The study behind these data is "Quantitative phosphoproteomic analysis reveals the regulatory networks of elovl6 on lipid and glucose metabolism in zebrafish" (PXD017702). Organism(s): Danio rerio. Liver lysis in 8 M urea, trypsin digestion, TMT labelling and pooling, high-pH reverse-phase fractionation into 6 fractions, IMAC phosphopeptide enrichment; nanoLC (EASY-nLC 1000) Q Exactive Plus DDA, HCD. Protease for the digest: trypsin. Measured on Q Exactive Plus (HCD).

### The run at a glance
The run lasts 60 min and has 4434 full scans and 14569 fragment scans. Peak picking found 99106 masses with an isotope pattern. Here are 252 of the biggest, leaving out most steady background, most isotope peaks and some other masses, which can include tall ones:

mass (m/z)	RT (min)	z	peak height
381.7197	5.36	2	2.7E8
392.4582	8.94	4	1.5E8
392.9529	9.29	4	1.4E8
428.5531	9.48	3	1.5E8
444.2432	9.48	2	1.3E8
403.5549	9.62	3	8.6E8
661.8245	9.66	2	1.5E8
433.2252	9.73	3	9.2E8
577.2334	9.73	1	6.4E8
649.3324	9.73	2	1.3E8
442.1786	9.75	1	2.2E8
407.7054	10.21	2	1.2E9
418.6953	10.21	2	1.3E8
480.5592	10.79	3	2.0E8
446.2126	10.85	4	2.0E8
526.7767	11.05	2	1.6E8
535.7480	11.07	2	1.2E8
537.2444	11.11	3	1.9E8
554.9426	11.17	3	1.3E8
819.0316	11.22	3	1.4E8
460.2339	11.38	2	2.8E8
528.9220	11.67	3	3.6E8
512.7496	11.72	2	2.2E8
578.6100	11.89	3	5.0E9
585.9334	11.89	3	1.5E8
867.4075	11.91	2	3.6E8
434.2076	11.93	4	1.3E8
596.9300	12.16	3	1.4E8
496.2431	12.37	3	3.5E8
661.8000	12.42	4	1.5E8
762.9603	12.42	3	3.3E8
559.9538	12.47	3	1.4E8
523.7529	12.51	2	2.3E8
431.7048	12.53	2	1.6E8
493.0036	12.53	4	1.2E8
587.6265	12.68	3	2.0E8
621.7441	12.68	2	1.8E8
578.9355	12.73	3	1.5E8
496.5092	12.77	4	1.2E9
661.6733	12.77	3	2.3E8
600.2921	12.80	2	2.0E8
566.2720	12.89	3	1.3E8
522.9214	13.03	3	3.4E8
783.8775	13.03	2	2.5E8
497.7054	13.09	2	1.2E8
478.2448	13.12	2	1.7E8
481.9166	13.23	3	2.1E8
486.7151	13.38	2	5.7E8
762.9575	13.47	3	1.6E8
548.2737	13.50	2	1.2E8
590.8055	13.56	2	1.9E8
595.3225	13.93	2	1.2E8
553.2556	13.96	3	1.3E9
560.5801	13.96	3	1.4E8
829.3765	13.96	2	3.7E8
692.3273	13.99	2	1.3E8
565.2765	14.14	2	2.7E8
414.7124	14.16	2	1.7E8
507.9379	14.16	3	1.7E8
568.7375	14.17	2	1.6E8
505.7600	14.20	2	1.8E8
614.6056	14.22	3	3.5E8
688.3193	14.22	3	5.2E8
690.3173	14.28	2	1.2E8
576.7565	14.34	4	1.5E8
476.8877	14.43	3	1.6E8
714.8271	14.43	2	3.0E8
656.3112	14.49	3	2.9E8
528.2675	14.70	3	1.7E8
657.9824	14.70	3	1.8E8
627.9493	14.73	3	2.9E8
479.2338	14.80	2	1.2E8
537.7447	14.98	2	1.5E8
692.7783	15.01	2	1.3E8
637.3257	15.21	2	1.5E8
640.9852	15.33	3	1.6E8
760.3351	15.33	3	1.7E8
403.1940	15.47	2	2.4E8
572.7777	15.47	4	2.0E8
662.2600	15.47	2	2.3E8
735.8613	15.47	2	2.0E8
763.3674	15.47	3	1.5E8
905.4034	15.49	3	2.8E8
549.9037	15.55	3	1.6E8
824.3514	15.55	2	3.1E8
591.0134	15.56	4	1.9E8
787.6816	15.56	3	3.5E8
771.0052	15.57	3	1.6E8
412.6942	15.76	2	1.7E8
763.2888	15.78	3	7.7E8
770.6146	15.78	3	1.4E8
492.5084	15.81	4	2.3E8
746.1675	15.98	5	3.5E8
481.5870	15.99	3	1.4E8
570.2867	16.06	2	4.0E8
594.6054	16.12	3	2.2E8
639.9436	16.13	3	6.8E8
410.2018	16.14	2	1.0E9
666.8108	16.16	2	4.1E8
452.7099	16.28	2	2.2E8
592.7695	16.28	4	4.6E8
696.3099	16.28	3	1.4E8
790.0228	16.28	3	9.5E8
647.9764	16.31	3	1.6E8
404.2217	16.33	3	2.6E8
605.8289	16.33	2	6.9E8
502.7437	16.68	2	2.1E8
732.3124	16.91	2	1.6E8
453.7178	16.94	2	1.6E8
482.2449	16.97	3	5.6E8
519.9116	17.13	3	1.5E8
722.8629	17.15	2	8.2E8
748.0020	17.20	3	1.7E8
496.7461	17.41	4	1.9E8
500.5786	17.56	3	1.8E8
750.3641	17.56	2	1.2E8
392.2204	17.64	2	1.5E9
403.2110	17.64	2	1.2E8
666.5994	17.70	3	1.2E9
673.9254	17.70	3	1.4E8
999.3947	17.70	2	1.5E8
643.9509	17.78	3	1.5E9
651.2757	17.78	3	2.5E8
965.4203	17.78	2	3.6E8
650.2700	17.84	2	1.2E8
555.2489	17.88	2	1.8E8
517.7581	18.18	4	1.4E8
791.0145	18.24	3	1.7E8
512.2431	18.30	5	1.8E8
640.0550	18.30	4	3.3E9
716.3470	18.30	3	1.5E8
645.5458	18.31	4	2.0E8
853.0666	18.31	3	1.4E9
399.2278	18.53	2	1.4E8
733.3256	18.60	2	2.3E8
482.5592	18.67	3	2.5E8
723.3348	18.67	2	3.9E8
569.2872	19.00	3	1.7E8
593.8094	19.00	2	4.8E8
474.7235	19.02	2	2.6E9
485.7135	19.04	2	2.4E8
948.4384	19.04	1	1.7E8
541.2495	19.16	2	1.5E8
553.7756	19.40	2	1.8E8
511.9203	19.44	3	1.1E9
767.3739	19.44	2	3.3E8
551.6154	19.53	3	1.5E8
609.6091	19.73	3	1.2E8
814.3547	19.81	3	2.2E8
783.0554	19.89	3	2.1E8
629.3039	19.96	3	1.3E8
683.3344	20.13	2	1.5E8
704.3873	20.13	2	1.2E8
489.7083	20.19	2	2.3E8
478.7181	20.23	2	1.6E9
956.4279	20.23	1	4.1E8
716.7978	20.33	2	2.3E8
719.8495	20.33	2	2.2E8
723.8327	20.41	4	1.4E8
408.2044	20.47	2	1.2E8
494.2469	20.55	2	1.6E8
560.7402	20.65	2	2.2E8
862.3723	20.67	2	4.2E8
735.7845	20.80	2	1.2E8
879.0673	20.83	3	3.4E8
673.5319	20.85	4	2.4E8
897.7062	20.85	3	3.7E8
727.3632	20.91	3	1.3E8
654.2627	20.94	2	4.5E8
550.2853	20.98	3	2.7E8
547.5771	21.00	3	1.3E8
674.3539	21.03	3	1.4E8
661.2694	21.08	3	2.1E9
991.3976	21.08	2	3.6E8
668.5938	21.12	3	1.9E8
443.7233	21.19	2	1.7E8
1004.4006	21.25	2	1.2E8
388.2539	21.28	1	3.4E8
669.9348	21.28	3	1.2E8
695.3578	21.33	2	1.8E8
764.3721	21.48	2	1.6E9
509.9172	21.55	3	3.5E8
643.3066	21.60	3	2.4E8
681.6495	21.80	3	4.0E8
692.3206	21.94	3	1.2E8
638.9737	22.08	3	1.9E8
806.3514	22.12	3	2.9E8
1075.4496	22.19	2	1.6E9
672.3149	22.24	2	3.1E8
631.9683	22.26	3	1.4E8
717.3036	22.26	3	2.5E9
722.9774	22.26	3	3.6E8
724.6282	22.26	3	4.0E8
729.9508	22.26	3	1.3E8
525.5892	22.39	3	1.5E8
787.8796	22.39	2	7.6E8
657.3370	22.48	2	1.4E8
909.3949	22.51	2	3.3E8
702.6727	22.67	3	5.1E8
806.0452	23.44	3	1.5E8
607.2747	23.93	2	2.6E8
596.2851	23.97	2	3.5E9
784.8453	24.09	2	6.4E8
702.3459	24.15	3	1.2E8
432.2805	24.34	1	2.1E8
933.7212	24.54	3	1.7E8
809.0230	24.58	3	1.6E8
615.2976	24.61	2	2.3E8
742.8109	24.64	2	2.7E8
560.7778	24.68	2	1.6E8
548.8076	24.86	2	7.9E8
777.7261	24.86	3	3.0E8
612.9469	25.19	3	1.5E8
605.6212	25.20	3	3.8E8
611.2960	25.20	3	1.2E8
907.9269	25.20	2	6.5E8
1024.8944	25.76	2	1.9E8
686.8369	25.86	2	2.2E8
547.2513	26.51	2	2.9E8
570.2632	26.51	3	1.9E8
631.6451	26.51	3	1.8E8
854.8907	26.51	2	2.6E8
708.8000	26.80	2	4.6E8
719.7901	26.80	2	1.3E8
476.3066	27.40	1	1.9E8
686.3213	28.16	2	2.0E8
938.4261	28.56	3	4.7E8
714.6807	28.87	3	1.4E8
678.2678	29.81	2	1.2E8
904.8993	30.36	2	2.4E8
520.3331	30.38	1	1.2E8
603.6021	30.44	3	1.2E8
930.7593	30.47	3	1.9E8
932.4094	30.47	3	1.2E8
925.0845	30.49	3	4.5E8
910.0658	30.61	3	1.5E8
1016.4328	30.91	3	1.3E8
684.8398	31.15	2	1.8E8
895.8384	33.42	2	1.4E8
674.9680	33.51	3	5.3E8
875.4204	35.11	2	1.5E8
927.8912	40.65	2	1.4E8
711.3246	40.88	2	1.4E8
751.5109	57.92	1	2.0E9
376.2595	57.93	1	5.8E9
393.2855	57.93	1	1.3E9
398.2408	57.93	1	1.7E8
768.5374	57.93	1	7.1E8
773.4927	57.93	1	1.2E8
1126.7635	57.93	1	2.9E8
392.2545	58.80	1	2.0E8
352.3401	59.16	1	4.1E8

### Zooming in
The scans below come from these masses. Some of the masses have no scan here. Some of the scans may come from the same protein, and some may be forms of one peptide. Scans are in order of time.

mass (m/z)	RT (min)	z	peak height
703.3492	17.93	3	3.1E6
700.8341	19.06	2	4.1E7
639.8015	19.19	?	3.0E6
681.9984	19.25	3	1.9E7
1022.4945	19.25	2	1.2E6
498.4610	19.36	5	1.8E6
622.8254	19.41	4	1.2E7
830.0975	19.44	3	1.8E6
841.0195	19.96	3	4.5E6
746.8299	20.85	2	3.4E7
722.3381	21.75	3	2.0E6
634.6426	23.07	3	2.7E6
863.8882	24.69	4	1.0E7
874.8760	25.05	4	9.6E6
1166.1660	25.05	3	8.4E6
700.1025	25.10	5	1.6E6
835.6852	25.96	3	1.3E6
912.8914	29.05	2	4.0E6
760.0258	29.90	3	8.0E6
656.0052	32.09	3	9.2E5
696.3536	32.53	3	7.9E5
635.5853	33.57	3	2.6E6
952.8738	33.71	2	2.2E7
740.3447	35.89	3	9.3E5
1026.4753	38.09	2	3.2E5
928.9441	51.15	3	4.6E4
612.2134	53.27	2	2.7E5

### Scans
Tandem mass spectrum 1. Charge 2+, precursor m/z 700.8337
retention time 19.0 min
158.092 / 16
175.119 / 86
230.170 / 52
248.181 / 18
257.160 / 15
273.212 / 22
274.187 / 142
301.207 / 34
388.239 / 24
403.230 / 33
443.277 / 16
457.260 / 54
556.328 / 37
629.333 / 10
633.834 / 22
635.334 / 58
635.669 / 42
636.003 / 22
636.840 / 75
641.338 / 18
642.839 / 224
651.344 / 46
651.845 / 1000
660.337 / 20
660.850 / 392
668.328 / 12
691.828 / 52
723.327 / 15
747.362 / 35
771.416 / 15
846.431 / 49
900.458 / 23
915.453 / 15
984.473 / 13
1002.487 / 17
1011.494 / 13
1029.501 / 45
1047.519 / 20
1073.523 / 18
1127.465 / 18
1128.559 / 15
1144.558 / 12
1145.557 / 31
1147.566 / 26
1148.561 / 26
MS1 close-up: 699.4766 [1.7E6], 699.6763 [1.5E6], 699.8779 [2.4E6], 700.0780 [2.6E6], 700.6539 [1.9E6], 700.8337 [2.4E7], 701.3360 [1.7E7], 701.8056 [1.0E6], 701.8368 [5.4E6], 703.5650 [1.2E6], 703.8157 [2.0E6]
Proposed peptide: [+229.1629]-ASS[+79.9663]VSGAEEVR
Probability correct: 98%
Matched peaks: 175.12 (y1+ +R); 274.19 (y2+ +V); 403.23 (y3+ +E); 660.34 (y6+ +GAE); 747.36 (y7+ +S); 846.43 (y8+ +V); 301.21 (b1+ +[+229.1629]-A); 388.24 (b2+ +S); 158.09 (y1-NH3+); 257.16 (y2-NH3+); 915.45 (y9-H3PO4+); 1002.49 (y10-H3PO4+); 457.26 (b3-H3PO4+); 556.33 (b4-H3PO4+); 723.33 (b5-H2O+); 771.42 (b7-H3PO4+); 900.46 (b8-H3PO4+); 1029.50 (b9-H3PO4+); 273.21 (a1+); 651.85 (prec-H3PO4++); 691.83 (prec-H2O++); 230.17 (tag ion)

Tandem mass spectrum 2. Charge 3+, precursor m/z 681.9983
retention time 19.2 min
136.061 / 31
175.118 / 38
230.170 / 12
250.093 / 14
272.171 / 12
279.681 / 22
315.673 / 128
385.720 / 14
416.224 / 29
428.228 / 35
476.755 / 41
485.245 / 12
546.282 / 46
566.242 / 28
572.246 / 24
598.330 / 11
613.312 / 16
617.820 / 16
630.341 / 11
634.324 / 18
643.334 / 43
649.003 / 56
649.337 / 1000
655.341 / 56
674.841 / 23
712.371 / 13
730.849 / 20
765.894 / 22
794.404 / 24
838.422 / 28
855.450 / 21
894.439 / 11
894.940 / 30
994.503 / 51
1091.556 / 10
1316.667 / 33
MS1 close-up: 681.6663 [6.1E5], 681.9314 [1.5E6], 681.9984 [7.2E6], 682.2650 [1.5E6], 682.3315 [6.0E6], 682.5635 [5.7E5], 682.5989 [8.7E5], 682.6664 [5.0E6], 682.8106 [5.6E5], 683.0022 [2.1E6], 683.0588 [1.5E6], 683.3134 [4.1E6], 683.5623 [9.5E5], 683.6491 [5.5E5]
Proposed peptide: [+229.1629]-ERDPAGPPGQNLS[+79.9663]GPSR
Probability correct: 98%
Matched peaks: 175.12 (y1+ +R); 416.22 (y4+ +GPS); 630.34 (b3+ +[+229.1629]-ERD); 315.67 (b3++); 855.45 (b6+ +PAG); 428.23 (b6++); 476.76 (b7++ +P); 617.82 (b10++ +PGQ); 674.84 (b11++ +N); 485.25 (y5-H3PO4+); 598.33 (y6-H3PO4+); 712.37 (y7-H3PO4+); 994.50 (y10-H3PO4+); 1091.56 (y11-H3PO4+); 546.28 (y11-H3PO4++); 1316.67 (y14-H3PO4+); 613.31 (b3-NH3+); 838.42 (b6-NH3+); 765.89 (b13-H3PO4++); 794.40 (b14-H3PO4++); 649.34 (prec-H3PO4+++); 230.17 (tag ion)

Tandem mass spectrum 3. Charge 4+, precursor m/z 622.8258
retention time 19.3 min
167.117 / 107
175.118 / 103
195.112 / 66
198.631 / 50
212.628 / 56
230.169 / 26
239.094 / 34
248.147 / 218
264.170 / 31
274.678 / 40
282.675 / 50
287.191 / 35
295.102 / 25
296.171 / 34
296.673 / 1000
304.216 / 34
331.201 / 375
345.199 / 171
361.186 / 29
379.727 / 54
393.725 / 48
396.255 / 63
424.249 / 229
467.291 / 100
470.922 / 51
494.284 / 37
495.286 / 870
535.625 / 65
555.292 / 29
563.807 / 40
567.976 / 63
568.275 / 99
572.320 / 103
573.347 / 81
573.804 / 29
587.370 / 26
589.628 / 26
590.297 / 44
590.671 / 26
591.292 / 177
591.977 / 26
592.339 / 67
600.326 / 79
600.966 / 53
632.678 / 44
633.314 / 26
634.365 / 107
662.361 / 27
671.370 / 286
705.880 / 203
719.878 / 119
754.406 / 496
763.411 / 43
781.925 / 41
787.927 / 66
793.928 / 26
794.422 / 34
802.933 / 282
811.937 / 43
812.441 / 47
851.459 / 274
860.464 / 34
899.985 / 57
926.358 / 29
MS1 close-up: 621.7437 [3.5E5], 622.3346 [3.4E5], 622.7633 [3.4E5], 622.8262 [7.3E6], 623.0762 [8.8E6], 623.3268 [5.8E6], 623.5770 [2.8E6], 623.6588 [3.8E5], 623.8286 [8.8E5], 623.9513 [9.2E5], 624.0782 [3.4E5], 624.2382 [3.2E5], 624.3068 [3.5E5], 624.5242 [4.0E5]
Proposed peptide: [+229.1629]-GHAPPPPPS[+79.9663]PTPQAGRPPPPAR
Probability correct: 95%
Not ruled out: [+229.1629]-GHAPPPPPSPT[+79.9663]PQAGRPPPPAR (5%)
Matched peaks, taking the likeliest candidate: 175.12 (y1+ +R); 634.37 (y6+); 572.32 (y11++); 671.37 (y13++ +PT); 287.19 (b1+ +[+229.1629]-G); 424.25 (b2+ +H); 212.63 (b2++); 495.29 (b3+ +A); 248.15 (b3++); 592.34 (b4+ +P); 296.67 (b4++); 345.20 (b5++ +P); 393.73 (b6++ +P); 563.81 (y11-NH3++); 662.36 (y13-H2O++); 705.88 (y14-H3PO4++); 754.41 (y15-H3PO4++); 802.93 (y16-H3PO4++); 851.46 (y17-H3PO4++); 899.99 (y18-H3PO4++); 396.26 (a2+); 467.29 (a3+); 167.12 (internal PP-CO); 195.11 (internal PP); 230.17 (tag ion)

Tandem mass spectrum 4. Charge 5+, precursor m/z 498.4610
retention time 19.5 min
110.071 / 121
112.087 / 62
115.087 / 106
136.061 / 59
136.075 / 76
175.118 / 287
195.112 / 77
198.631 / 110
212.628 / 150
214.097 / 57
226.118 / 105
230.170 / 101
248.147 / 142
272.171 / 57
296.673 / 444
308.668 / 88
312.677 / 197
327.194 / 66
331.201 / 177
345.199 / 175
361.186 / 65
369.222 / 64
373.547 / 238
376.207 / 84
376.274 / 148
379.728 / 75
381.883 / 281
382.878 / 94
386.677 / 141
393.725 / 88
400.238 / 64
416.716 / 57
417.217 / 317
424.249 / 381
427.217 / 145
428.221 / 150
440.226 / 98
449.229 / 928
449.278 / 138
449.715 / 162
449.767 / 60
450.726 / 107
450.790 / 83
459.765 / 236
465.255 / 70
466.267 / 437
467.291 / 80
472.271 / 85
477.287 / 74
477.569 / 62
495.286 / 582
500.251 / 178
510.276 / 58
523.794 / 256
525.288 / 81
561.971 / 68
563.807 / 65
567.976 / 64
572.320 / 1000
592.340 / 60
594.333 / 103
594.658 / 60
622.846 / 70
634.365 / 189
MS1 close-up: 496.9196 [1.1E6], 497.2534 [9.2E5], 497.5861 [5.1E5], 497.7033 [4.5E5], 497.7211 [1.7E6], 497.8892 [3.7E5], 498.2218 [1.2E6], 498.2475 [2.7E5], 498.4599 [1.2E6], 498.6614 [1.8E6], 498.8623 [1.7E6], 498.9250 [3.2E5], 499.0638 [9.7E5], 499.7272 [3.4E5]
Same neutral mass as scan 3, at another charge and at about the same time. The peaks in common include scan 3's b3++, b4+, b4++, b5++, b6++, y1+, y6+ and y11++.
Proposed peptide: [+229.1629]-GHAPPPPPS[+79.9663]PTPQAGRPPPPAR
Probability correct: 95%
Not ruled out: [+229.1629]-GHAPPPPPSPT[+79.9663]PQAGRPPPPAR (5%)
Matched peaks, taking the likeliest candidate: 175.12 (y1+ +R); 634.37 (y6+); 459.77 (y9++ +AGR); 523.79 (y10++ +Q); 572.32 (y11++ +P); 381.88 (y11+++); 622.85 (y12++ +T); 424.25 (b2+ +[+229.1629]-GH); 212.63 (b2++); 495.29 (b3+ +A); 248.15 (b3++); 592.34 (b4+ +P); 296.67 (b4++); 345.20 (b5++ +P); 393.73 (b6++ +P); 563.81 (y11-NH3++); 525.29 (b9-H3PO4++); 467.29 (a3+); 195.11 (internal PP); 226.12 (internal PQ); 510.28 (internal PQAGR); 110.07 (immonium H); 112.09 (immonium R-NH3); 230.17 (tag ion)

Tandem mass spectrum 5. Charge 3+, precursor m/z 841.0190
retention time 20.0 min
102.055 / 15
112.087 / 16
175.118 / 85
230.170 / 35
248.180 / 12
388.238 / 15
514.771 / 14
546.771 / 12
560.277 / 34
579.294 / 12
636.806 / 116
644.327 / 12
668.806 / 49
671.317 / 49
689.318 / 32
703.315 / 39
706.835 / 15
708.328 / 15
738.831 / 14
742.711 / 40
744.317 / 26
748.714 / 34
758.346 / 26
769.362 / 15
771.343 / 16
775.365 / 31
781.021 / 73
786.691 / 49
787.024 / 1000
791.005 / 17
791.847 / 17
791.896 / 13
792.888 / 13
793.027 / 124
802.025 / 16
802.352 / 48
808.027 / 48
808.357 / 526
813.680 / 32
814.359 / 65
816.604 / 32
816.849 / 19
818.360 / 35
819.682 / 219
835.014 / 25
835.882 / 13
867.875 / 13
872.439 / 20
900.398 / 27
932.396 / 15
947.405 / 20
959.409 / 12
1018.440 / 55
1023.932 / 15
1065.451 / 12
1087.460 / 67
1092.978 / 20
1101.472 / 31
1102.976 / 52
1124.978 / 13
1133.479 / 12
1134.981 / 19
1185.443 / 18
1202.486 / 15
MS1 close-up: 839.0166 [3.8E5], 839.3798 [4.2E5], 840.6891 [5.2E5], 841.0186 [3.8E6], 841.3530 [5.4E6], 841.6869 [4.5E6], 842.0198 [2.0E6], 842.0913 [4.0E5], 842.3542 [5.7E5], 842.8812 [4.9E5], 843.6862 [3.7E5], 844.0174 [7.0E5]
Proposed peptide: [+229.1629]-M[+15.9949]EMAVEREDS[+79.9663]AEEEQQER
Probability correct: 95%
Matched peaks: 175.12 (y1+ +R); 560.28 (y4+ +QQE); 689.32 (y5+ +E); 818.36 (y6+ +E); 947.41 (y7+ +E); 1018.44 (y8+ +A); 1185.44 (y9+ +S[+79.9663]); 708.33 (b4+); 546.77 (b7++ +VER); 668.81 (b9++ +ED); 1087.46 (y9-H3PO4+); 1202.49 (y10-H3PO4+); 744.32 (y12-H3PO4++); 959.41 (y16-H3PO4++); 1023.93 (y17-H3PO4++); 644.33 (b4-CH4SO+); 872.44 (b6-CH4SO+); 703.32 (b10-H3PO4++); 738.83 (b11-H3PO4++); 867.88 (b13-H3PO4++); 932.40 (b14-H3PO4++); 1124.98 (b17-H3PO4++); 808.36 (prec-H3PO4+++); 819.68 (prec-CH4SO+++); 835.01 (prec-H2O+++); 102.06 (immonium E); 112.09 (immonium R-NH3); 230.17 (tag ion)

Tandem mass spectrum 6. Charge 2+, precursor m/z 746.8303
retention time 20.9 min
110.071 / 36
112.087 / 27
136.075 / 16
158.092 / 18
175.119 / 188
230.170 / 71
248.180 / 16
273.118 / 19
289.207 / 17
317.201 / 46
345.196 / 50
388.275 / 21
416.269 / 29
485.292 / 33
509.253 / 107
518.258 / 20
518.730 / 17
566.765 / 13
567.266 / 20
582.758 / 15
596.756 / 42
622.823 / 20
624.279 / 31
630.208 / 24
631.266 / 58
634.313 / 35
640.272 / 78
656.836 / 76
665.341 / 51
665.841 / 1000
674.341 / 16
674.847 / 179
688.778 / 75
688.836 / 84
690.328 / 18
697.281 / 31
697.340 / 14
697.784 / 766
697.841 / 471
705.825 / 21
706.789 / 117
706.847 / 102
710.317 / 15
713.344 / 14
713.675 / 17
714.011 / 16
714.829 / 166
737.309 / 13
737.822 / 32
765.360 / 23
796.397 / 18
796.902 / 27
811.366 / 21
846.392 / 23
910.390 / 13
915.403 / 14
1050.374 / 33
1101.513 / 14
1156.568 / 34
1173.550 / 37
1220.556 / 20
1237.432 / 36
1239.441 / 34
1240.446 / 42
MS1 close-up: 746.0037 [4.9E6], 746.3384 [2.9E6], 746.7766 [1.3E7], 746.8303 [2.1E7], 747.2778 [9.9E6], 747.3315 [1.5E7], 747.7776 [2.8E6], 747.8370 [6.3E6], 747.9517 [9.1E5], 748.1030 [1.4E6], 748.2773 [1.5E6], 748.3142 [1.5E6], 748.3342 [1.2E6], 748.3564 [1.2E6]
Proposed peptide: [+229.1629]-SVS[+79.9663]M[+15.9949]EASSVDR
Probability correct: 99%
Matched peaks: 175.12 (y1+ +R); 634.31 (y6+); 910.39 (y8+ +M[+15.9949]E); 317.20 (b1+ +[+229.1629]-S); 416.27 (b2+ +V); 158.09 (y1-NH3+); 273.12 (y2-NH3+); 846.39 (y8-CH4SO+); 485.29 (b3-H3PO4+); 1220.56 (b10-H3PO4+); 289.21 (a1+); 388.28 (a2+); 697.84 (prec-H3PO4++); 714.83 (prec-CH4SO++); 737.82 (prec-H2O++); 112.09 (immonium R-NH3); 230.17 (tag ion)

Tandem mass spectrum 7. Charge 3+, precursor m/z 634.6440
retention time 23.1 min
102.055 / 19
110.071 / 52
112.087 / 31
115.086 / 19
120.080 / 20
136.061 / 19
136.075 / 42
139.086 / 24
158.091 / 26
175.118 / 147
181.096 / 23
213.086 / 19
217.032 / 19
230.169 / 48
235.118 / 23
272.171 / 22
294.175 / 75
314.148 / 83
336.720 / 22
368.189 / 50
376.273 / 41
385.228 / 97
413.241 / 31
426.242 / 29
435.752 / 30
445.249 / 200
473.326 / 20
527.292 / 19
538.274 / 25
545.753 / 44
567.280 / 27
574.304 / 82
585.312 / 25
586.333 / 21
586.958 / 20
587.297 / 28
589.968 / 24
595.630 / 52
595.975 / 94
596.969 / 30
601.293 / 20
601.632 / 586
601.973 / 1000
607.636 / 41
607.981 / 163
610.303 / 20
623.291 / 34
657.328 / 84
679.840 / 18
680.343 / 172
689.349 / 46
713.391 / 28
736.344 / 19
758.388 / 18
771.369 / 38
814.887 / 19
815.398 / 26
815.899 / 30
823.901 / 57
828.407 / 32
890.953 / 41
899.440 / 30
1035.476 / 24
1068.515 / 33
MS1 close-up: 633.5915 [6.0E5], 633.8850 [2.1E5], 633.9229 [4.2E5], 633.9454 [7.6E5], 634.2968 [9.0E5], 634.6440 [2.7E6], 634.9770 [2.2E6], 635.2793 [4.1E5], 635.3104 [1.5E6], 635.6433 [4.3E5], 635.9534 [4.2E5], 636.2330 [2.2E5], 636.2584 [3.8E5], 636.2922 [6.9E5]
Proposed peptide: [+229.1629]-GSGRLS[+79.9663]TYNPDVGNR
Probability correct: 85%
Not ruled out: something unlisted (15%)
Matched peaks: 175.12 (y1+ +R); 445.25 (y4+ +VGN); 657.33 (y6+ +PD); 771.37 (y7+ +N); 1035.48 (y9+ +TY); 294.18 (b4++); 623.29 (b9++); 158.09 (y1-NH3+); 385.23 (b6-H3PO4++); 435.75 (b7-H3PO4++); 574.30 (b9-H3PO4++); 680.34 (b11-H3PO4++); 758.39 (b13-H3PO4++); 601.97 (prec-H3PO4+++); 213.09 (internal PD); 112.09 (immonium R-NH3); 136.08 (immonium Y); 230.17 (tag ion)

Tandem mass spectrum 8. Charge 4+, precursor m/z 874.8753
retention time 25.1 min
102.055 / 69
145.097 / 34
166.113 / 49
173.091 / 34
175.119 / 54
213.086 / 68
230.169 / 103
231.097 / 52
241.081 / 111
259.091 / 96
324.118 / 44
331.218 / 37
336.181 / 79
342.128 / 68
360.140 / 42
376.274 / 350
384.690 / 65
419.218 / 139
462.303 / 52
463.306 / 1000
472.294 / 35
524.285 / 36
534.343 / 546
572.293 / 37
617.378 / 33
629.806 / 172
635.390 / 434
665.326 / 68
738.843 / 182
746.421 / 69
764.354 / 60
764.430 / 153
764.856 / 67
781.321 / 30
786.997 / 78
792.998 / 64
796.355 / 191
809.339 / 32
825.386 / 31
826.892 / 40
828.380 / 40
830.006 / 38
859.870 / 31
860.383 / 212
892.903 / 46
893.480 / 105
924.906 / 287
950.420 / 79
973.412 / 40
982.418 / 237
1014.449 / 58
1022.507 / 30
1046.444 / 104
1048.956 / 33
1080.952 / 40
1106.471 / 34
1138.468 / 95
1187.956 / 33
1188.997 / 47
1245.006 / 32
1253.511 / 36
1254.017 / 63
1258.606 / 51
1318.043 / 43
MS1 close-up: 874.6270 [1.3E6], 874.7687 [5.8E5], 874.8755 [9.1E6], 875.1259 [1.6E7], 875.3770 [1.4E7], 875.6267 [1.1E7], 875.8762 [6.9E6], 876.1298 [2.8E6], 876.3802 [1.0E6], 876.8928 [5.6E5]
Proposed peptide: [+229.1629]-LEAEERGEDAM[+15.9949]DQEDQS[+79.9663]DTEEETASK[+229.1629]
Probability correct: 95%
Not ruled out: [+229.1629]-LEAEERGEDAM[+15.9949]DQEDQSDT[+79.9663]EEETASK[+229.1629] (5%)
Matched peaks, taking the likeliest candidate: 376.27 (y1+ +K[+229.1629]); 463.31 (y2+ +S); 534.34 (y3+ +A); 635.39 (y4+ +T); 764.43 (y5+ +E); 893.48 (y6+ +E); 1022.51 (y7+ +E); 472.29 (b2+ +[+229.1629]-LE); 572.29 (b8++); 1258.61 (b9+ +D); 629.81 (b9++); 665.33 (b10++ +A); 738.84 (b11++ +M[+15.9949]); 796.36 (b12++ +D); 860.38 (b13++ +Q); 924.91 (b14++ +E); 982.42 (b15++ +D); 1046.44 (b16++ +Q); 617.38 (y4-H2O+); 746.42 (y5-H2O+); 973.41 (b15-H2O++); 1080.95 (b17-H3PO4++); 1138.47 (b18-H3PO4++); 1189.00 (b19-H3PO4++); 1253.51 (b20-H3PO4++); 1318.04 (b21-H3PO4++); 145.10 (internal TA-CO); 173.09 (internal TA); 213.09 (internal TE-H2O); 231.10 (internal TE); 241.08 (internal EE-H2O); 259.09 (internal EE); 342.13 (internal TEE-H2O); 360.14 (internal TEE); 102.06 (immonium E); 230.17 (tag ion); 1254.02 (b20-H3PO4++ 13C)

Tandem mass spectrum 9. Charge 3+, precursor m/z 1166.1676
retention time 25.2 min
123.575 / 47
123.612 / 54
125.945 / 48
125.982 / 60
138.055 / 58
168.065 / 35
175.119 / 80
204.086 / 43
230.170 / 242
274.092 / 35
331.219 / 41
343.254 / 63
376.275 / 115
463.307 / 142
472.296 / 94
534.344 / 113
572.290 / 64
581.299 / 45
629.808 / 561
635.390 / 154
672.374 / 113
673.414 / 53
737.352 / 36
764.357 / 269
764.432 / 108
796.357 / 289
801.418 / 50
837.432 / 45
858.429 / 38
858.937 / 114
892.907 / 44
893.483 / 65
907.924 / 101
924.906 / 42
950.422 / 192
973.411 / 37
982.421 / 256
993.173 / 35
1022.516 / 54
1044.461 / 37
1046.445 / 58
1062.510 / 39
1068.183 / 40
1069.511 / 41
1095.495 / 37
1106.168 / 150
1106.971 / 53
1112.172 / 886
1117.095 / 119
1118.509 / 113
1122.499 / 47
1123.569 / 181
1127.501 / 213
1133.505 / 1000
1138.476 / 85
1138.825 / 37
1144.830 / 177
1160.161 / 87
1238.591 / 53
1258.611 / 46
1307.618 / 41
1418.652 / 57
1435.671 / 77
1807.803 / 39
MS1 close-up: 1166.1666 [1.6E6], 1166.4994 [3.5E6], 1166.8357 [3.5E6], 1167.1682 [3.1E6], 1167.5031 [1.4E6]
Same neutral mass as scan 8, in a different charge state and at about the same time. Recurring here: scan 8's b16++, y1+, y2+, y3+, y4+, y5+, y6+ and y7+.
Proposed peptide: [+229.1629]-LEAEERGEDAM[+15.9949]DQEDQS[+79.9663]DTEEETASK[+229.1629]
Probability correct: 99%
Matched peaks: 376.28 (y1+ +K[+229.1629]); 463.31 (y2+ +S); 534.34 (y3+ +A); 635.39 (y4+ +T); 764.43 (y5+ +E); 893.48 (y6+ +E); 1022.52 (y7+ +E); 1123.57 (y8+ +T); 1238.59 (y9+ +D); 343.25 (b1+ +[+229.1629]-L); 472.30 (b2+ +E); 672.37 (b4+ +AE); 801.42 (b5+ +E); 572.29 (b8++ +RGE); 1258.61 (b9+ +D); 629.81 (b9++); 796.36 (b12++ +AM[+15.9949]D); 924.91 (b14++ +QE); 982.42 (b15++ +D); 1046.45 (b16++ +Q); 1307.62 (y10-H3PO4+); 1435.67 (y11-H3PO4+); 1807.80 (y14-H3PO4+); 973.41 (b15-H2O++); 1138.48 (b18-H3PO4++); 1133.51 (prec-H3PO4+++); 1144.83 (prec-CH4SO+++); 1160.16 (prec-H2O+++); 230.17 (tag ion)

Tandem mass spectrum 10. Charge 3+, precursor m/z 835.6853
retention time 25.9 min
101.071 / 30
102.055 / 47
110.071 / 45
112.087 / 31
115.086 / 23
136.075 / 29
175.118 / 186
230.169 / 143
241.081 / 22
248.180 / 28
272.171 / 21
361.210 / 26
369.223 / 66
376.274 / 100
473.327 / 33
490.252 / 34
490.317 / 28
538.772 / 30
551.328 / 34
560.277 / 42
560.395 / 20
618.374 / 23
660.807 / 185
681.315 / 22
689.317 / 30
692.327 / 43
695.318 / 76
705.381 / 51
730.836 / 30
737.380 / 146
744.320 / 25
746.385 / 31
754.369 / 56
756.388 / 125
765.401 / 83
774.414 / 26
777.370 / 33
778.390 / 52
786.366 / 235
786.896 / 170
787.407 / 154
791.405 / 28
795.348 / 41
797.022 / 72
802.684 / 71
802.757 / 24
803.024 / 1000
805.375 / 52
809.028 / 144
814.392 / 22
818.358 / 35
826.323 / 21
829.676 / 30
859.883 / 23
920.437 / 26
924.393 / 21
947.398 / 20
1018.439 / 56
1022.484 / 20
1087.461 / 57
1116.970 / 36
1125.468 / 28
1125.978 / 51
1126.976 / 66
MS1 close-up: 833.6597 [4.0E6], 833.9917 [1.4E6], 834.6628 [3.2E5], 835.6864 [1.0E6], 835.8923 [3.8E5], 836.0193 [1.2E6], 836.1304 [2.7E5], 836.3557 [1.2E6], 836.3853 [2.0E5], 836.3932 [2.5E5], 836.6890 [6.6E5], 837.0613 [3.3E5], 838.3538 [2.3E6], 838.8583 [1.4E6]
Relative to scan 5, this peptide measures about 16.00 Da lighter. Shared peaks include scan 5's y1+, y4+, y5+, y6+, y7+ and y8+. Shifted by that mass, divided by the ion's charge: scan 5's b4+ to 692.33, b7++ to 538.77, b9++ to 660.81.
Proposed peptide: [+229.1629]-MEMAVEREDS[+79.9663]AEEEQQER
Probability correct: 99%
Matched peaks: 175.12 (y1+ +R); 560.28 (y4+ +QQE); 689.32 (y5+ +E); 818.36 (y6+ +E); 947.40 (y7+ +E); 1018.44 (y8+ +A); 361.21 (b1+ +[+229.1629]-M); 490.25 (b2+ +E); 692.33 (b4+ +MA); 920.44 (b6+ +VE); 538.77 (b7++ +R); 660.81 (b9++ +ED); 1087.46 (y9-H3PO4+); 695.32 (b10-H3PO4++); 730.84 (b11-H3PO4++); 859.88 (b13-H3PO4++); 924.39 (b14-H3PO4++); 1116.97 (b17-H3PO4++); 803.02 (prec-H3PO4+++); 829.68 (prec-H2O+++); 101.07 (immonium Q); 102.06 (immonium E); 112.09 (immonium R-NH3); 230.17 (tag ion)

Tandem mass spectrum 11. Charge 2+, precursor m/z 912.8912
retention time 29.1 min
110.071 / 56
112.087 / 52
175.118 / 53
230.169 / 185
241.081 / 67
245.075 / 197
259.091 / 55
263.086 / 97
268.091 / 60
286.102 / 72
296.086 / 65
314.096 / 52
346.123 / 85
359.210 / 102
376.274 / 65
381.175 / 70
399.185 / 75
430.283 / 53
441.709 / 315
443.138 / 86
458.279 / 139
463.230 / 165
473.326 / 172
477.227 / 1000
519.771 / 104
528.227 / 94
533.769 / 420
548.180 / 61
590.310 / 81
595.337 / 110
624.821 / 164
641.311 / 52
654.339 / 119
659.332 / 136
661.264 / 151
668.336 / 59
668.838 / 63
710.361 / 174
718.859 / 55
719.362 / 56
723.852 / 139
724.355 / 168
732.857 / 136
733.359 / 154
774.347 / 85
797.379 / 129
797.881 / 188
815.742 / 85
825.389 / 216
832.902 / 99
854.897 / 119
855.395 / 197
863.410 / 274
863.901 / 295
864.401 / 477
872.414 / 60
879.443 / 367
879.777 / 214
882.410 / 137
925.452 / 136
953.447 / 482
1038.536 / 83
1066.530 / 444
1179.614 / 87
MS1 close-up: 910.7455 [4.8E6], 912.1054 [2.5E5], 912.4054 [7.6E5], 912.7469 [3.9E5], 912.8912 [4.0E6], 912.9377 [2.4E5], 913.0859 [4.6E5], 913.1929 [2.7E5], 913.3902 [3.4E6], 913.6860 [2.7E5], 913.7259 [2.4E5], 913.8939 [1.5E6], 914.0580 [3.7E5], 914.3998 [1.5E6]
Proposed peptide: [+229.1629]-EVHDDGALLS[+79.9663]SEED
Probability correct: 90%
Not ruled out: [+229.1629]-EVHDDGALLSS[+79.9663]EED (10%)
Matched peaks, taking the likeliest candidate: 263.09 (y2+ +ED); 359.21 (b1+ +[+229.1629]-E); 458.28 (b2+ +V); 595.34 (b3+ +H); 710.36 (b4+ +D); 825.39 (b5+ +D); 882.41 (b6+ +G); 953.45 (b7+ +A); 477.23 (b7++); 1066.53 (b8+ +L); 533.77 (b8++); 1179.61 (b9+ +L); 590.31 (b9++); 245.08 (y2-H2O+); 548.18 (y5-H3PO4+); 661.26 (y6-H3PO4+); 774.35 (y7-H3PO4+); 864.40 (b6-H2O+); 624.82 (b10-H3PO4++); 668.34 (b11-H3PO4++); 732.86 (b12-H3PO4++); 797.38 (b13-H3PO4++); 430.28 (a2+); 925.45 (a7+); 1038.54 (a8+); 863.90 (prec-H3PO4++); 241.08 (internal EE-H2O); 259.09 (internal EE); 346.12 (internal SEE); 110.07 (immonium H); 230.17 (tag ion); 668.84 (b11-H3PO4++ 13C); 733.36 (b12-H3PO4++ 13C); 797.88 (b13-H3PO4++ 13C)

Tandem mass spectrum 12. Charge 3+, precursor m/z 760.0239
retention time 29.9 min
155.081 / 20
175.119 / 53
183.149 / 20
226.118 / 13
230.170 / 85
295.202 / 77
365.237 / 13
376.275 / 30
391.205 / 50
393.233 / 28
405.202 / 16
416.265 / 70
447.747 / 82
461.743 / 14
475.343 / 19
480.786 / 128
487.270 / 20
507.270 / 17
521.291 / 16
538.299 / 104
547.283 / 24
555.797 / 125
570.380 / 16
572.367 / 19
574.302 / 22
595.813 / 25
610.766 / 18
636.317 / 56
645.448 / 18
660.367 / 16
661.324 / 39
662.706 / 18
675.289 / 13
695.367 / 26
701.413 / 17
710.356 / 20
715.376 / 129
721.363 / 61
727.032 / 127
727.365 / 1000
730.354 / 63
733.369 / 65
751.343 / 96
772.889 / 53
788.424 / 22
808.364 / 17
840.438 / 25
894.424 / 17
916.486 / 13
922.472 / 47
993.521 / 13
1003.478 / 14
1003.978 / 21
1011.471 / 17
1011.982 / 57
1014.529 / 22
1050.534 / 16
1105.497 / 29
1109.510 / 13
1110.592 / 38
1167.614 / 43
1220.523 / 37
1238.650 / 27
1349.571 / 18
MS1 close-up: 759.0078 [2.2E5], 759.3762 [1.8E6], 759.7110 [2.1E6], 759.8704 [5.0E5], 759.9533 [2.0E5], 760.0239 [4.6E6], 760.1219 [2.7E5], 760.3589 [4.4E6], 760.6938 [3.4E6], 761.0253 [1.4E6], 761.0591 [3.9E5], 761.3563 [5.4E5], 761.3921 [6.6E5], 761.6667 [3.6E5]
Proposed peptide: [+229.1629]-YQDDGIS[+79.9663]DDEIEGK[+229.1629]R
Probability correct: 99%
Matched peaks: 175.12 (y1+ +R); 295.20 (y3++ +GK[+229.1629]); 416.27 (y5++ +IE); 480.79 (y6++ +E); 538.30 (y7++ +D); 595.81 (y8++ +D); 393.23 (b1+ +[+229.1629]-Y); 521.29 (b2+ +Q); 636.32 (b3+ +D); 751.34 (b4+ +D); 808.36 (b5+ +G); 572.37 (y3-NH3+); 701.41 (y4-NH3+); 715.38 (y11-H3PO4++); 772.89 (y12-H3PO4++); 894.42 (y14-H3PO4++); 1105.50 (b8-H3PO4+); 1220.52 (b9-H3PO4+); 1349.57 (b10-H3PO4+); 365.24 (a1+); 727.37 (prec-H3PO4+++); 230.17 (tag ion)

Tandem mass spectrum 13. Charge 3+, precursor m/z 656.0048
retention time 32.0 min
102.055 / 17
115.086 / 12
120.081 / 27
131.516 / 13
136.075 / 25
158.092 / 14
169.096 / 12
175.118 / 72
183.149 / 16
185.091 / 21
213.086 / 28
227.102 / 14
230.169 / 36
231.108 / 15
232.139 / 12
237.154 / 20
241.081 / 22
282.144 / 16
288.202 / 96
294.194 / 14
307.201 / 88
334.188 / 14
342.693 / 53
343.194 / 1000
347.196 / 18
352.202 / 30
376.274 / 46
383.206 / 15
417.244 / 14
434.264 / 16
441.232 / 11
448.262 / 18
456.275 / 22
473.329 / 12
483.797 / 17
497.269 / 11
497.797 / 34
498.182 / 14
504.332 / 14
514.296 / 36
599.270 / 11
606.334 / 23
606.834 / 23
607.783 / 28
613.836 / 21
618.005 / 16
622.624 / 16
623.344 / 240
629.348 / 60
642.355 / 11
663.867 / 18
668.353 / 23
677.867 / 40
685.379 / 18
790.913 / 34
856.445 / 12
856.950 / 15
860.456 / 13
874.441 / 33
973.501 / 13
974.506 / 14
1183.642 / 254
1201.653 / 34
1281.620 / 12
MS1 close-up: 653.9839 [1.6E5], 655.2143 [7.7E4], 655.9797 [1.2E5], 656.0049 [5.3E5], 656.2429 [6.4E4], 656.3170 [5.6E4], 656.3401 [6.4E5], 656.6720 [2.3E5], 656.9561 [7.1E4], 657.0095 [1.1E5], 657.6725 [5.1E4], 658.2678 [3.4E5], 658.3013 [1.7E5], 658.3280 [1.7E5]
Proposed peptide: [+229.1629]-SRPDPLVYS[+79.9663]QPEIR
Probability correct: 99%
Matched peaks: 175.12 (y1+ +R); 288.20 (y2+ +I); 417.24 (y3+ +E); 514.30 (y4+ +P); 642.36 (y5+ +Q); 1281.62 (y10+); 237.15 (b2++ +[+229.1629]-SR); 685.38 (b4+ +PD); 343.19 (b4++); 448.26 (b6++ +PL); 497.80 (b7++ +V); 158.09 (y1-NH3+); 497.27 (y4-NH3+); 874.44 (y7-H3PO4+); 973.50 (y8-H3PO4+); 1183.64 (y10-H3PO4+); 456.28 (b2-NH3+); 668.35 (b4-NH3+); 334.19 (b4-H2O++); 383.21 (b5-NH3++); 613.84 (b9-H3PO4++); 677.87 (b10-H3PO4++); 790.91 (b12-H3PO4++); 623.34 (prec-H3PO4+++); 185.09 (internal PD-CO); 213.09 (internal PD); 227.10 (internal PE); 102.06 (immonium E); 136.08 (immonium Y); 230.17 (tag ion); 974.51 (y8-H3PO4+ 13C)

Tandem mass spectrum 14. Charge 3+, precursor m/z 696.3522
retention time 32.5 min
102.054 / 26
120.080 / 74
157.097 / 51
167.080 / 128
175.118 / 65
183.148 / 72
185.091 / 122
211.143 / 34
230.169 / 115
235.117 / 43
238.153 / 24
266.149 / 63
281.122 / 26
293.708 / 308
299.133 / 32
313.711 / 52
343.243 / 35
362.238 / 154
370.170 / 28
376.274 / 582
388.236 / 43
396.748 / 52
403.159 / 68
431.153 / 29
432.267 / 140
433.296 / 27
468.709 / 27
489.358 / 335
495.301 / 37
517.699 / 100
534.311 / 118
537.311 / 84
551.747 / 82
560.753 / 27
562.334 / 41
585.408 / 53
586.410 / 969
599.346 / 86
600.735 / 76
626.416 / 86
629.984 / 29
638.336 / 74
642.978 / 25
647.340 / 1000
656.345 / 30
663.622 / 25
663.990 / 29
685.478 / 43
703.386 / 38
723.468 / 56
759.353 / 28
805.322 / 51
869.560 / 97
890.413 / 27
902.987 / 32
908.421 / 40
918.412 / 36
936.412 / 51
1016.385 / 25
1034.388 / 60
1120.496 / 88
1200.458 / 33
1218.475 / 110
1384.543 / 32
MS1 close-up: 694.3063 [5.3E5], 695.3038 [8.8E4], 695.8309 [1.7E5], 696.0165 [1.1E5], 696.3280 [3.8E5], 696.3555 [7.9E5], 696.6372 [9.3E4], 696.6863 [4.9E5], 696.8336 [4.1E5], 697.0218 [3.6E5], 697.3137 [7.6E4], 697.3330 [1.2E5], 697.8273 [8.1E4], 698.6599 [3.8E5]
Proposed peptide: [+42.0106]-AAPSNAERS[+79.9663]PDPSVPLK[+229.1629]
Probability correct: 80%
Not ruled out: [+42.0106]-AAPS[+79.9663]NAERSPDPSVPLK[+229.1629] (10%)
Matched peaks, taking the likeliest candidate: 376.27 (y1+ +K[+229.1629]); 489.36 (y2+ +L); 586.41 (y3+ +P); 293.71 (y3++); 685.48 (y4+ +V); 343.24 (y4++); 869.56 (y6+ +PS); 185.09 (b2+ +[+42.0106]-AA); 1218.48 (b11+); 902.99 (y15-H3PO4++); 167.08 (b2-H2O+); 908.42 (b9-H3PO4+); 1120.50 (b11-H3PO4+); 1200.46 (b11-H2O+); 560.75 (b11-H3PO4++); 600.74 (b11-H2O++); 1384.54 (b13-H2O+); 157.10 (a2+); 183.15 (internal PL-CO); 211.14 (internal PL); 281.12 (internal PSN-H2O); 299.13 (internal PSN); 370.17 (internal APSN); 102.05 (immonium E); 230.17 (tag ion)

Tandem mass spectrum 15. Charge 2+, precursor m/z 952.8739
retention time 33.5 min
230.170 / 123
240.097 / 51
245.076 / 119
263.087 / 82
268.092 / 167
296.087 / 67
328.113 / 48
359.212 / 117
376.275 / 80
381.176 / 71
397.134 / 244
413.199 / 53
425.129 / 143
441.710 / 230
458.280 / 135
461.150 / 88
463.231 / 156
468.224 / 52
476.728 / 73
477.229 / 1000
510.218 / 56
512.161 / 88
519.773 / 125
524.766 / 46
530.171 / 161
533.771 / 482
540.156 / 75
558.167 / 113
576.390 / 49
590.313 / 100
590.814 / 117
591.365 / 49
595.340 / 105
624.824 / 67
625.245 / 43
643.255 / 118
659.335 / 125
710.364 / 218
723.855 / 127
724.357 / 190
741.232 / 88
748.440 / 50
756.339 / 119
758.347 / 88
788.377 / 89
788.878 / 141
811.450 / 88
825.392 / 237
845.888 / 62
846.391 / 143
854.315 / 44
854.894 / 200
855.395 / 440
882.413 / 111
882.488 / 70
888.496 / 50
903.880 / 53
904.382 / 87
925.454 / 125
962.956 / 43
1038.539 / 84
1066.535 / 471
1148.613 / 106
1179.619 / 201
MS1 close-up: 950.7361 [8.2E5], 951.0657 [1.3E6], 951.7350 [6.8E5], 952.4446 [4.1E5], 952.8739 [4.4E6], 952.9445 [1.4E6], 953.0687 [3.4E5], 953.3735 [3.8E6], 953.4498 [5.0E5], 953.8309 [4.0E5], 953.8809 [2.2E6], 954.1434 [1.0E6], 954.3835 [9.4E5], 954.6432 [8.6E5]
Against scan 11, the neutral mass is about 79.97 Da heavier. Recurring here: scan 11's b5+, b6+, b7++, b8+, b8++, b9+, b9++ and y2+.
Proposed peptide: [+229.1629]-EVHDDGALLS[+79.9663]S[+79.9663]EED
Probability correct: 99%
Matched peaks: 263.09 (y2+ +ED); 359.21 (b1+ +[+229.1629]-E); 458.28 (b2+ +V); 595.34 (b3+ +H); 710.36 (b4+ +D); 825.39 (b5+ +D); 882.41 (b6+ +G); 477.23 (b7++ +A); 1066.54 (b8+ +L); 533.77 (b8++); 1179.62 (b9+ +L); 590.31 (b9++); 245.08 (y2-H2O+); 461.15 (y4-H3PO4+); 741.23 (y6-H3PO4+); 854.32 (y7-H3PO4+); 468.22 (b7-H2O++); 524.77 (b8-H2O++); 624.82 (b10-H3PO4++); 1038.54 (a8+); 903.88 (prec-H3PO4++); 230.17 (tag ion); 590.81 (b9++ 13C); 904.38 (prec-H3PO4++ 13C)

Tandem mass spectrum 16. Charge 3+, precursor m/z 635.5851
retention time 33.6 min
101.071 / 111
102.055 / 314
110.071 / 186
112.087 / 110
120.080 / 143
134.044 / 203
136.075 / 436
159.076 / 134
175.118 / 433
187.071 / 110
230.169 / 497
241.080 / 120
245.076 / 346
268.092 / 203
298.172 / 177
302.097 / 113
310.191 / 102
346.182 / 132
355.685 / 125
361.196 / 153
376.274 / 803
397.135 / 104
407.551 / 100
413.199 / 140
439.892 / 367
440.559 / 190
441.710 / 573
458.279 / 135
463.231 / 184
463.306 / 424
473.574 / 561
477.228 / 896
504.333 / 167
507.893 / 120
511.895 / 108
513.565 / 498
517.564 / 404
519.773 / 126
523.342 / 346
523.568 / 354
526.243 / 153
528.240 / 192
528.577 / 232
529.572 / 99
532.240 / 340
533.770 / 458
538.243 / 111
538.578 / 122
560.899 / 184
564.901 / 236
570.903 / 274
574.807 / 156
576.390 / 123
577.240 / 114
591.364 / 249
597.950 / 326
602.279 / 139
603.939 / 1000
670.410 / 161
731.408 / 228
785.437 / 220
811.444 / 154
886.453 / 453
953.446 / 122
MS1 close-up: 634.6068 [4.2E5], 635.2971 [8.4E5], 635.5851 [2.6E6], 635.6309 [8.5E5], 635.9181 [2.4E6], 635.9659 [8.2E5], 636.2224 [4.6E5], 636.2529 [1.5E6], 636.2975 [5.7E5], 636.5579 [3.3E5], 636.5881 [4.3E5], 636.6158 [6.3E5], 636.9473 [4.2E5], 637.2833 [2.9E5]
Same neutral mass as scan 15, in a different charge state and at about the same time. Shared peaks include scan 15's b2+, b7++ and b8++.
Proposed peptide: [+229.1629]-EVHDDGALLS[+79.9663]S[+79.9663]EED
Probability correct: 99%
Matched peaks: 134.04 (y1+ +D); 458.28 (b2+ +[+229.1629]-EV); 298.17 (b3++ +H); 355.69 (b4++ +D); 413.20 (b5++ +D); 441.71 (b6++ +G); 953.45 (b7+ +A); 477.23 (b7++); 533.77 (b8++ +L); 245.08 (y2-H2O+); 102.06 (immonium E); 110.07 (immonium H); 230.17 (tag ion)

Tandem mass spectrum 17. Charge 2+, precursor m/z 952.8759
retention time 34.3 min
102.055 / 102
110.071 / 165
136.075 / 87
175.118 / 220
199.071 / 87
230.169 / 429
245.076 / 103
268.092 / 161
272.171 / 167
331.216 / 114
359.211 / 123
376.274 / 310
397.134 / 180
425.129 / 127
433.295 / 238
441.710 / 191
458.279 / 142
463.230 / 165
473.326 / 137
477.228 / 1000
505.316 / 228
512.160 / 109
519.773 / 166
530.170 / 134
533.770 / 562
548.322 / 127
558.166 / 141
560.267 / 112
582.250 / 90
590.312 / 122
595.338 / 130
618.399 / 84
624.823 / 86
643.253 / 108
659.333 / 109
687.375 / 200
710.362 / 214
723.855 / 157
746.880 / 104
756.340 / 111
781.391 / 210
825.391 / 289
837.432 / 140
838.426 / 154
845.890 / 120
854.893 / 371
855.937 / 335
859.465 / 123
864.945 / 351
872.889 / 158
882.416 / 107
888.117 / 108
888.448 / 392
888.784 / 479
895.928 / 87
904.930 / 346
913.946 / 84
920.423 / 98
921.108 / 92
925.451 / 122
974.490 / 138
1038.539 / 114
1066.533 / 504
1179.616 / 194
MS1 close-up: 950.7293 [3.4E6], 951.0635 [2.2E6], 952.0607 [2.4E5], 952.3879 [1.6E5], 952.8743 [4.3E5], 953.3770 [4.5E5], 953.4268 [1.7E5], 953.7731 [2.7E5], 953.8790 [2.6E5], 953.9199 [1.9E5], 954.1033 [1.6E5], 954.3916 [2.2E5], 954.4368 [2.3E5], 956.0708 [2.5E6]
The same neutral mass as scan 16, at another charge. Shared peaks include that scan's b2+, b7++ and b8++.
Proposed peptide: [+229.1629]-EVHDDGALLS[+79.9663]S[+79.9663]EED
Probability correct: 99%
Matched peaks: 359.21 (b1+ +[+229.1629]-E); 458.28 (b2+ +V); 595.34 (b3+ +H); 710.36 (b4+ +D); 825.39 (b5+ +D); 882.42 (b6+ +G); 477.23 (b7++ +A); 1066.53 (b8+ +L); 533.77 (b8++); 1179.62 (b9+ +L); 590.31 (b9++); 245.08 (y2-H2O+); 624.82 (b10-H3PO4++); 331.22 (a1+); 1038.54 (a8+); 102.06 (immonium E); 110.07 (immonium H); 230.17 (tag ion)

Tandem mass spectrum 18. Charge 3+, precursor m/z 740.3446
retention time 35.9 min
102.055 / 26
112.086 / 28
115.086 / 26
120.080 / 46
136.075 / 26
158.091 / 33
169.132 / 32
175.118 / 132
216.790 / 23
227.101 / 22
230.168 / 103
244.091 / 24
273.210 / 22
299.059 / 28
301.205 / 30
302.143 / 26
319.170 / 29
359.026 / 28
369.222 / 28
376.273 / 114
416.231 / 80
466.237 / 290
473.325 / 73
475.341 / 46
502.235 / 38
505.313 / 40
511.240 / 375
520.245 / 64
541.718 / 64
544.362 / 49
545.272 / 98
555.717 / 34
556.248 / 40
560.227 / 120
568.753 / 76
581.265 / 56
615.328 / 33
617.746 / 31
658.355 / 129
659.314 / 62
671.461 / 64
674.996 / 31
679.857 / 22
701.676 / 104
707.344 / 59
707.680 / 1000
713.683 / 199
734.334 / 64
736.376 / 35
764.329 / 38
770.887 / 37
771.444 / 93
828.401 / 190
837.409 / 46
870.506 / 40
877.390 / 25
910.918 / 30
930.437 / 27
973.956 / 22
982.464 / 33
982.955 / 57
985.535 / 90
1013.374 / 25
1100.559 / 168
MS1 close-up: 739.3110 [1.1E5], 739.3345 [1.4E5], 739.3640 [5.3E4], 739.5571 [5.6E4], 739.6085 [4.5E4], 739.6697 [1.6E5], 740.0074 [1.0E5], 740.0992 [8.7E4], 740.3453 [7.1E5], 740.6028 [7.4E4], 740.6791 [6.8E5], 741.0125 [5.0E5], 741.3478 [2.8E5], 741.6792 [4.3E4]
Proposed peptide: [+229.1629]-ADELLVDDTRNS[+79.9663]DFGSR
Probability correct: 95%
Matched peaks: 175.12 (y1+ +R); 319.17 (y3+ +GS); 466.24 (y4+ +F); 581.27 (y5+ +D); 560.23 (y9++); 617.75 (y10++ +D); 301.21 (b1+ +[+229.1629]-A); 416.23 (b2+ +D); 545.27 (b3+ +E); 658.36 (b4+ +L); 771.44 (b5+ +L); 870.51 (b6+ +V); 985.54 (b7+ +D); 1100.56 (b8+ +D); 736.38 (b11++ +TRN); 877.39 (b13++ +S[+79.9663]D); 158.09 (y1-NH3+); 302.14 (y3-NH3+); 764.33 (y7-H3PO4+); 511.24 (y9-H3PO4++); 568.75 (y10-H3PO4++); 910.92 (y16-H3PO4++); 770.89 (b12-H3PO4++); 828.40 (b13-H3PO4++); 930.44 (b15-H3PO4++); 973.96 (b16-H3PO4++); 273.21 (a1+); 707.68 (prec-H3PO4+++); 734.33 (prec-H2O+++); 102.06 (immonium E); 112.09 (immonium R-NH3); 120.08 (immonium F); 230.17 (tag ion)

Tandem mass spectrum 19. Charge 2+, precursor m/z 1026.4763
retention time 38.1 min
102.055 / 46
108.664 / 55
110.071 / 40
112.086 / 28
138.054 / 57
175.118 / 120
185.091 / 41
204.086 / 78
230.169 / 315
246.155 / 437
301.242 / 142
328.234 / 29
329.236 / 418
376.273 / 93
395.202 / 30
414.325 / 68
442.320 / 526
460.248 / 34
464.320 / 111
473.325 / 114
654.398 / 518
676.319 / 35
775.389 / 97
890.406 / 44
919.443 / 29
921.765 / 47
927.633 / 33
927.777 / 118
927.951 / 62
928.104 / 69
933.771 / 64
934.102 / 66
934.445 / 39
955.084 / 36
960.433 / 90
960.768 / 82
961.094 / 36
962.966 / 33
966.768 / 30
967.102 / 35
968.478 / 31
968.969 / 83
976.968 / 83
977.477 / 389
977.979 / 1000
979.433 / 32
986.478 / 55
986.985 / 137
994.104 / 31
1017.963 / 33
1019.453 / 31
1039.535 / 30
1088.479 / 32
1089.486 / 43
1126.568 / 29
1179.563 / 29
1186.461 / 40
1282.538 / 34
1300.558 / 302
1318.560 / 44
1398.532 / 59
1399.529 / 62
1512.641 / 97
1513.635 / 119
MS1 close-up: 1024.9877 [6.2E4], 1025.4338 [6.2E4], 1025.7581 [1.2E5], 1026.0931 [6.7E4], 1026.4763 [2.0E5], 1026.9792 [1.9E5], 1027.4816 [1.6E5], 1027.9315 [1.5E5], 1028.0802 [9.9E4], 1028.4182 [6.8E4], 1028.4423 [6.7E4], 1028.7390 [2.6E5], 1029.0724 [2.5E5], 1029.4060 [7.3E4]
Proposed peptide: [+229.1629]-VIPDPDS[+79.9663]EDVSEVDAR
Probability correct: 99%
Matched peaks: 175.12 (y1+ +R); 246.16 (y2+ +A); 460.25 (y4+ +VD); 676.32 (y6+ +SE); 775.39 (y7+ +V); 1019.45 (y9+ +ED); 1186.46 (y10+ +S[+79.9663]); 1398.53 (y12+ +PD); 329.24 (b1+ +[+229.1629]-V); 442.32 (b2+ +I); 654.40 (b4+ +PD); 1088.48 (y10-H3PO4+); 1300.56 (y12-H3PO4+); 1512.64 (y14-H3PO4+); 1179.56 (b9-H3PO4+); 301.24 (a1+); 414.33 (a2+); 977.48 (prec-H3PO4++); 102.06 (immonium E); 112.09 (immonium R-NH3); 230.17 (tag ion); 1089.49 (y10-H3PO4+ 13C); 1399.53 (y12+ 13C); 1513.64 (y14-H3PO4+ 13C)

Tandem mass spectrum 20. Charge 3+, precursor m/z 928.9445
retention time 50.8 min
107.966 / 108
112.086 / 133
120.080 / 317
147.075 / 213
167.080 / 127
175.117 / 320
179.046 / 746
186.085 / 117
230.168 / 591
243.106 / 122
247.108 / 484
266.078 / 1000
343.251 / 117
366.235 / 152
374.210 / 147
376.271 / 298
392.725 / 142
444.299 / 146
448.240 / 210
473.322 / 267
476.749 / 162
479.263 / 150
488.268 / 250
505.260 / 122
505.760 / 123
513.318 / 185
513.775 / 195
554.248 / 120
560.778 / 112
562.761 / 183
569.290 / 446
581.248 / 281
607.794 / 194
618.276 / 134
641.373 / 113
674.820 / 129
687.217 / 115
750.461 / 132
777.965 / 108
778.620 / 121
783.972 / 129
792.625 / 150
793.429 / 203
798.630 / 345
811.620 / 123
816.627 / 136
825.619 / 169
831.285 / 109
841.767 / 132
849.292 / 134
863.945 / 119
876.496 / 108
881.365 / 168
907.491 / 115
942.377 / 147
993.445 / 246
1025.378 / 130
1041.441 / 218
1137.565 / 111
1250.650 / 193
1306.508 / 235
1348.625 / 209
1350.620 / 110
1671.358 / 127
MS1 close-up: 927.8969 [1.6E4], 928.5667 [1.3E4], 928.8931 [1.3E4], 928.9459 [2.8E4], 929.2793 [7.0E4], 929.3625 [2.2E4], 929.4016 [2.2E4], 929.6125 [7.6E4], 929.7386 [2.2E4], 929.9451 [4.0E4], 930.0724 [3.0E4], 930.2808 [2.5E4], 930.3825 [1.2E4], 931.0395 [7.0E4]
Proposed peptide: not identified

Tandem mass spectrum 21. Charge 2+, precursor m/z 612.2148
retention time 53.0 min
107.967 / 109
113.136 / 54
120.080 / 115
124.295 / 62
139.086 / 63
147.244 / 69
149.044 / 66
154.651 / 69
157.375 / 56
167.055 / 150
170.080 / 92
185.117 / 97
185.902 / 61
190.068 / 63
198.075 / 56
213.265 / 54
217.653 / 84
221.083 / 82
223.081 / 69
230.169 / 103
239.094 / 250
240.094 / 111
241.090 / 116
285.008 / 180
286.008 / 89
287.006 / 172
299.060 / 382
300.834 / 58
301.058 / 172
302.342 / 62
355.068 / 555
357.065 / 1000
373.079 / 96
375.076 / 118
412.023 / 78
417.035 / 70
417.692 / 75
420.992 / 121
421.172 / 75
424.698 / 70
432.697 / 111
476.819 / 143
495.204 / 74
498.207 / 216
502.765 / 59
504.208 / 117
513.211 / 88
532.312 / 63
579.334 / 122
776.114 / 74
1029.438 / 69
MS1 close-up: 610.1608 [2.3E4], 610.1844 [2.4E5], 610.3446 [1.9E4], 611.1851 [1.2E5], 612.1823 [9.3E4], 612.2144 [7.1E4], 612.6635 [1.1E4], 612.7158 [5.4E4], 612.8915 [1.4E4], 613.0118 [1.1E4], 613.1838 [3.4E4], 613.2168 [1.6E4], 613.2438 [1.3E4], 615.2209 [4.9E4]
Proposed peptide: unassigned

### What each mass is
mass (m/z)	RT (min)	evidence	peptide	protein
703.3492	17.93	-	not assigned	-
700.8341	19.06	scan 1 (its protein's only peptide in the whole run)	[+229.1629]-ASS[+79.9663]VSGAEEVR	tmem47 (rests on one peptide)
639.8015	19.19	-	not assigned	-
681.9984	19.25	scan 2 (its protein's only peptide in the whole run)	[+229.1629]-ERDPAGPPGQNLS[+79.9663]GPSR	smg9 (rests on one peptide)
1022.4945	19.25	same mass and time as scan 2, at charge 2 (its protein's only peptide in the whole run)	[+229.1629]-ERDPAGPPGQNLS[+79.9663]GPSR	smg9 (rests on one peptide)
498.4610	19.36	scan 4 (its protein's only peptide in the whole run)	[+229.1629]-GHAPPPPPS[+79.9663]PTPQAGRPPPPAR (site uncertain)	wipf2b (rests on one peptide)
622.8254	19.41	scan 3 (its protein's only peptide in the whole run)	[+229.1629]-GHAPPPPPS[+79.9663]PTPQAGRPPPPAR (site uncertain)	wipf2b (rests on one peptide)
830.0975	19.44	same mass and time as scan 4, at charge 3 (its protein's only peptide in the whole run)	[+229.1629]-GHAPPPPPS[+79.9663]PTPQAGRPPPPAR (site uncertain)	wipf2b (rests on one peptide)
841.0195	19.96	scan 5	[+229.1629]-M[+15.9949]EMAVEREDS[+79.9663]AEEEQQER	kdm2ab
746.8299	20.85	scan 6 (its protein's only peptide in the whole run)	[+229.1629]-SVS[+79.9663]M[+15.9949]EASSVDR	bmp2k (rests on one peptide)
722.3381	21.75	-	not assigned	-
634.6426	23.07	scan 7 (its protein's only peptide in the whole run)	[+229.1629]-GSGRLS[+79.9663]TYNPDVGNR	sbf1 (rests on one peptide)
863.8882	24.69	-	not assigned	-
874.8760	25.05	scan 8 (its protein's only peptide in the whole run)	[+229.1629]-LEAEERGEDAM[+15.9949]DQEDQS[+79.9663]DTEEETASK[+229.1629] (site uncertain)	lsg1 (rests on one peptide)
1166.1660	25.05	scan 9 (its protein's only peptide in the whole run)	[+229.1629]-LEAEERGEDAM[+15.9949]DQEDQS[+79.9663]DTEEETASK[+229.1629]	lsg1 (rests on one peptide)
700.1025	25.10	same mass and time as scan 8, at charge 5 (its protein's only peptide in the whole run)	[+229.1629]-LEAEERGEDAM[+15.9949]DQEDQS[+79.9663]DTEEETASK[+229.1629] (site uncertain)	lsg1 (rests on one peptide)
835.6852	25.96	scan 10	[+229.1629]-MEMAVEREDS[+79.9663]AEEEQQER	kdm2ab
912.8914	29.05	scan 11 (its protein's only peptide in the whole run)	[+229.1629]-EVHDDGALLS[+79.9663]SEED (site uncertain)	polr2m (rests on one peptide)
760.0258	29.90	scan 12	[+229.1629]-YQDDGIS[+79.9663]DDEIEGK[+229.1629]R	kdm2ab
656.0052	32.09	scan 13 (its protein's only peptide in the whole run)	[+229.1629]-SRPDPLVYS[+79.9663]QPEIR	ptpn21 (rests on one peptide)
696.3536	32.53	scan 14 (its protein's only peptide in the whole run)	[+42.0106]-AAPSNAERS[+79.9663]PDPSVPLK[+229.1629] (site uncertain)	si:ch211-80m8.2 (rests on one peptide)
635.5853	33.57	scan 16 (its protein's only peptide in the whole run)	[+229.1629]-EVHDDGALLS[+79.9663]S[+79.9663]EED	polr2m (rests on one peptide)
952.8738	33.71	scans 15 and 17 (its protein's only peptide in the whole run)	[+229.1629]-EVHDDGALLS[+79.9663]S[+79.9663]EED	polr2m (rests on one peptide)
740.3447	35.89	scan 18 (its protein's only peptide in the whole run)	[+229.1629]-ADELLVDDTRNS[+79.9663]DFGSR	sart1 (rests on one peptide)
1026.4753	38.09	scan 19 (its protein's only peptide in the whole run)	[+229.1629]-VIPDPDS[+79.9663]EDVSEVDAR	smarca4a (rests on one peptide)
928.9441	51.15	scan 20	not assigned	-
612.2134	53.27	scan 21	not assigned	-

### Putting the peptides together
- Scans 5, 10 and 12: 2 peptides of [histone H3]-dimethyl-L-lysine(36) demethylase (kdm2ab, A0A8M1PZC6). These scans cover residues 20-34 and 791-808 of its 1264 residues.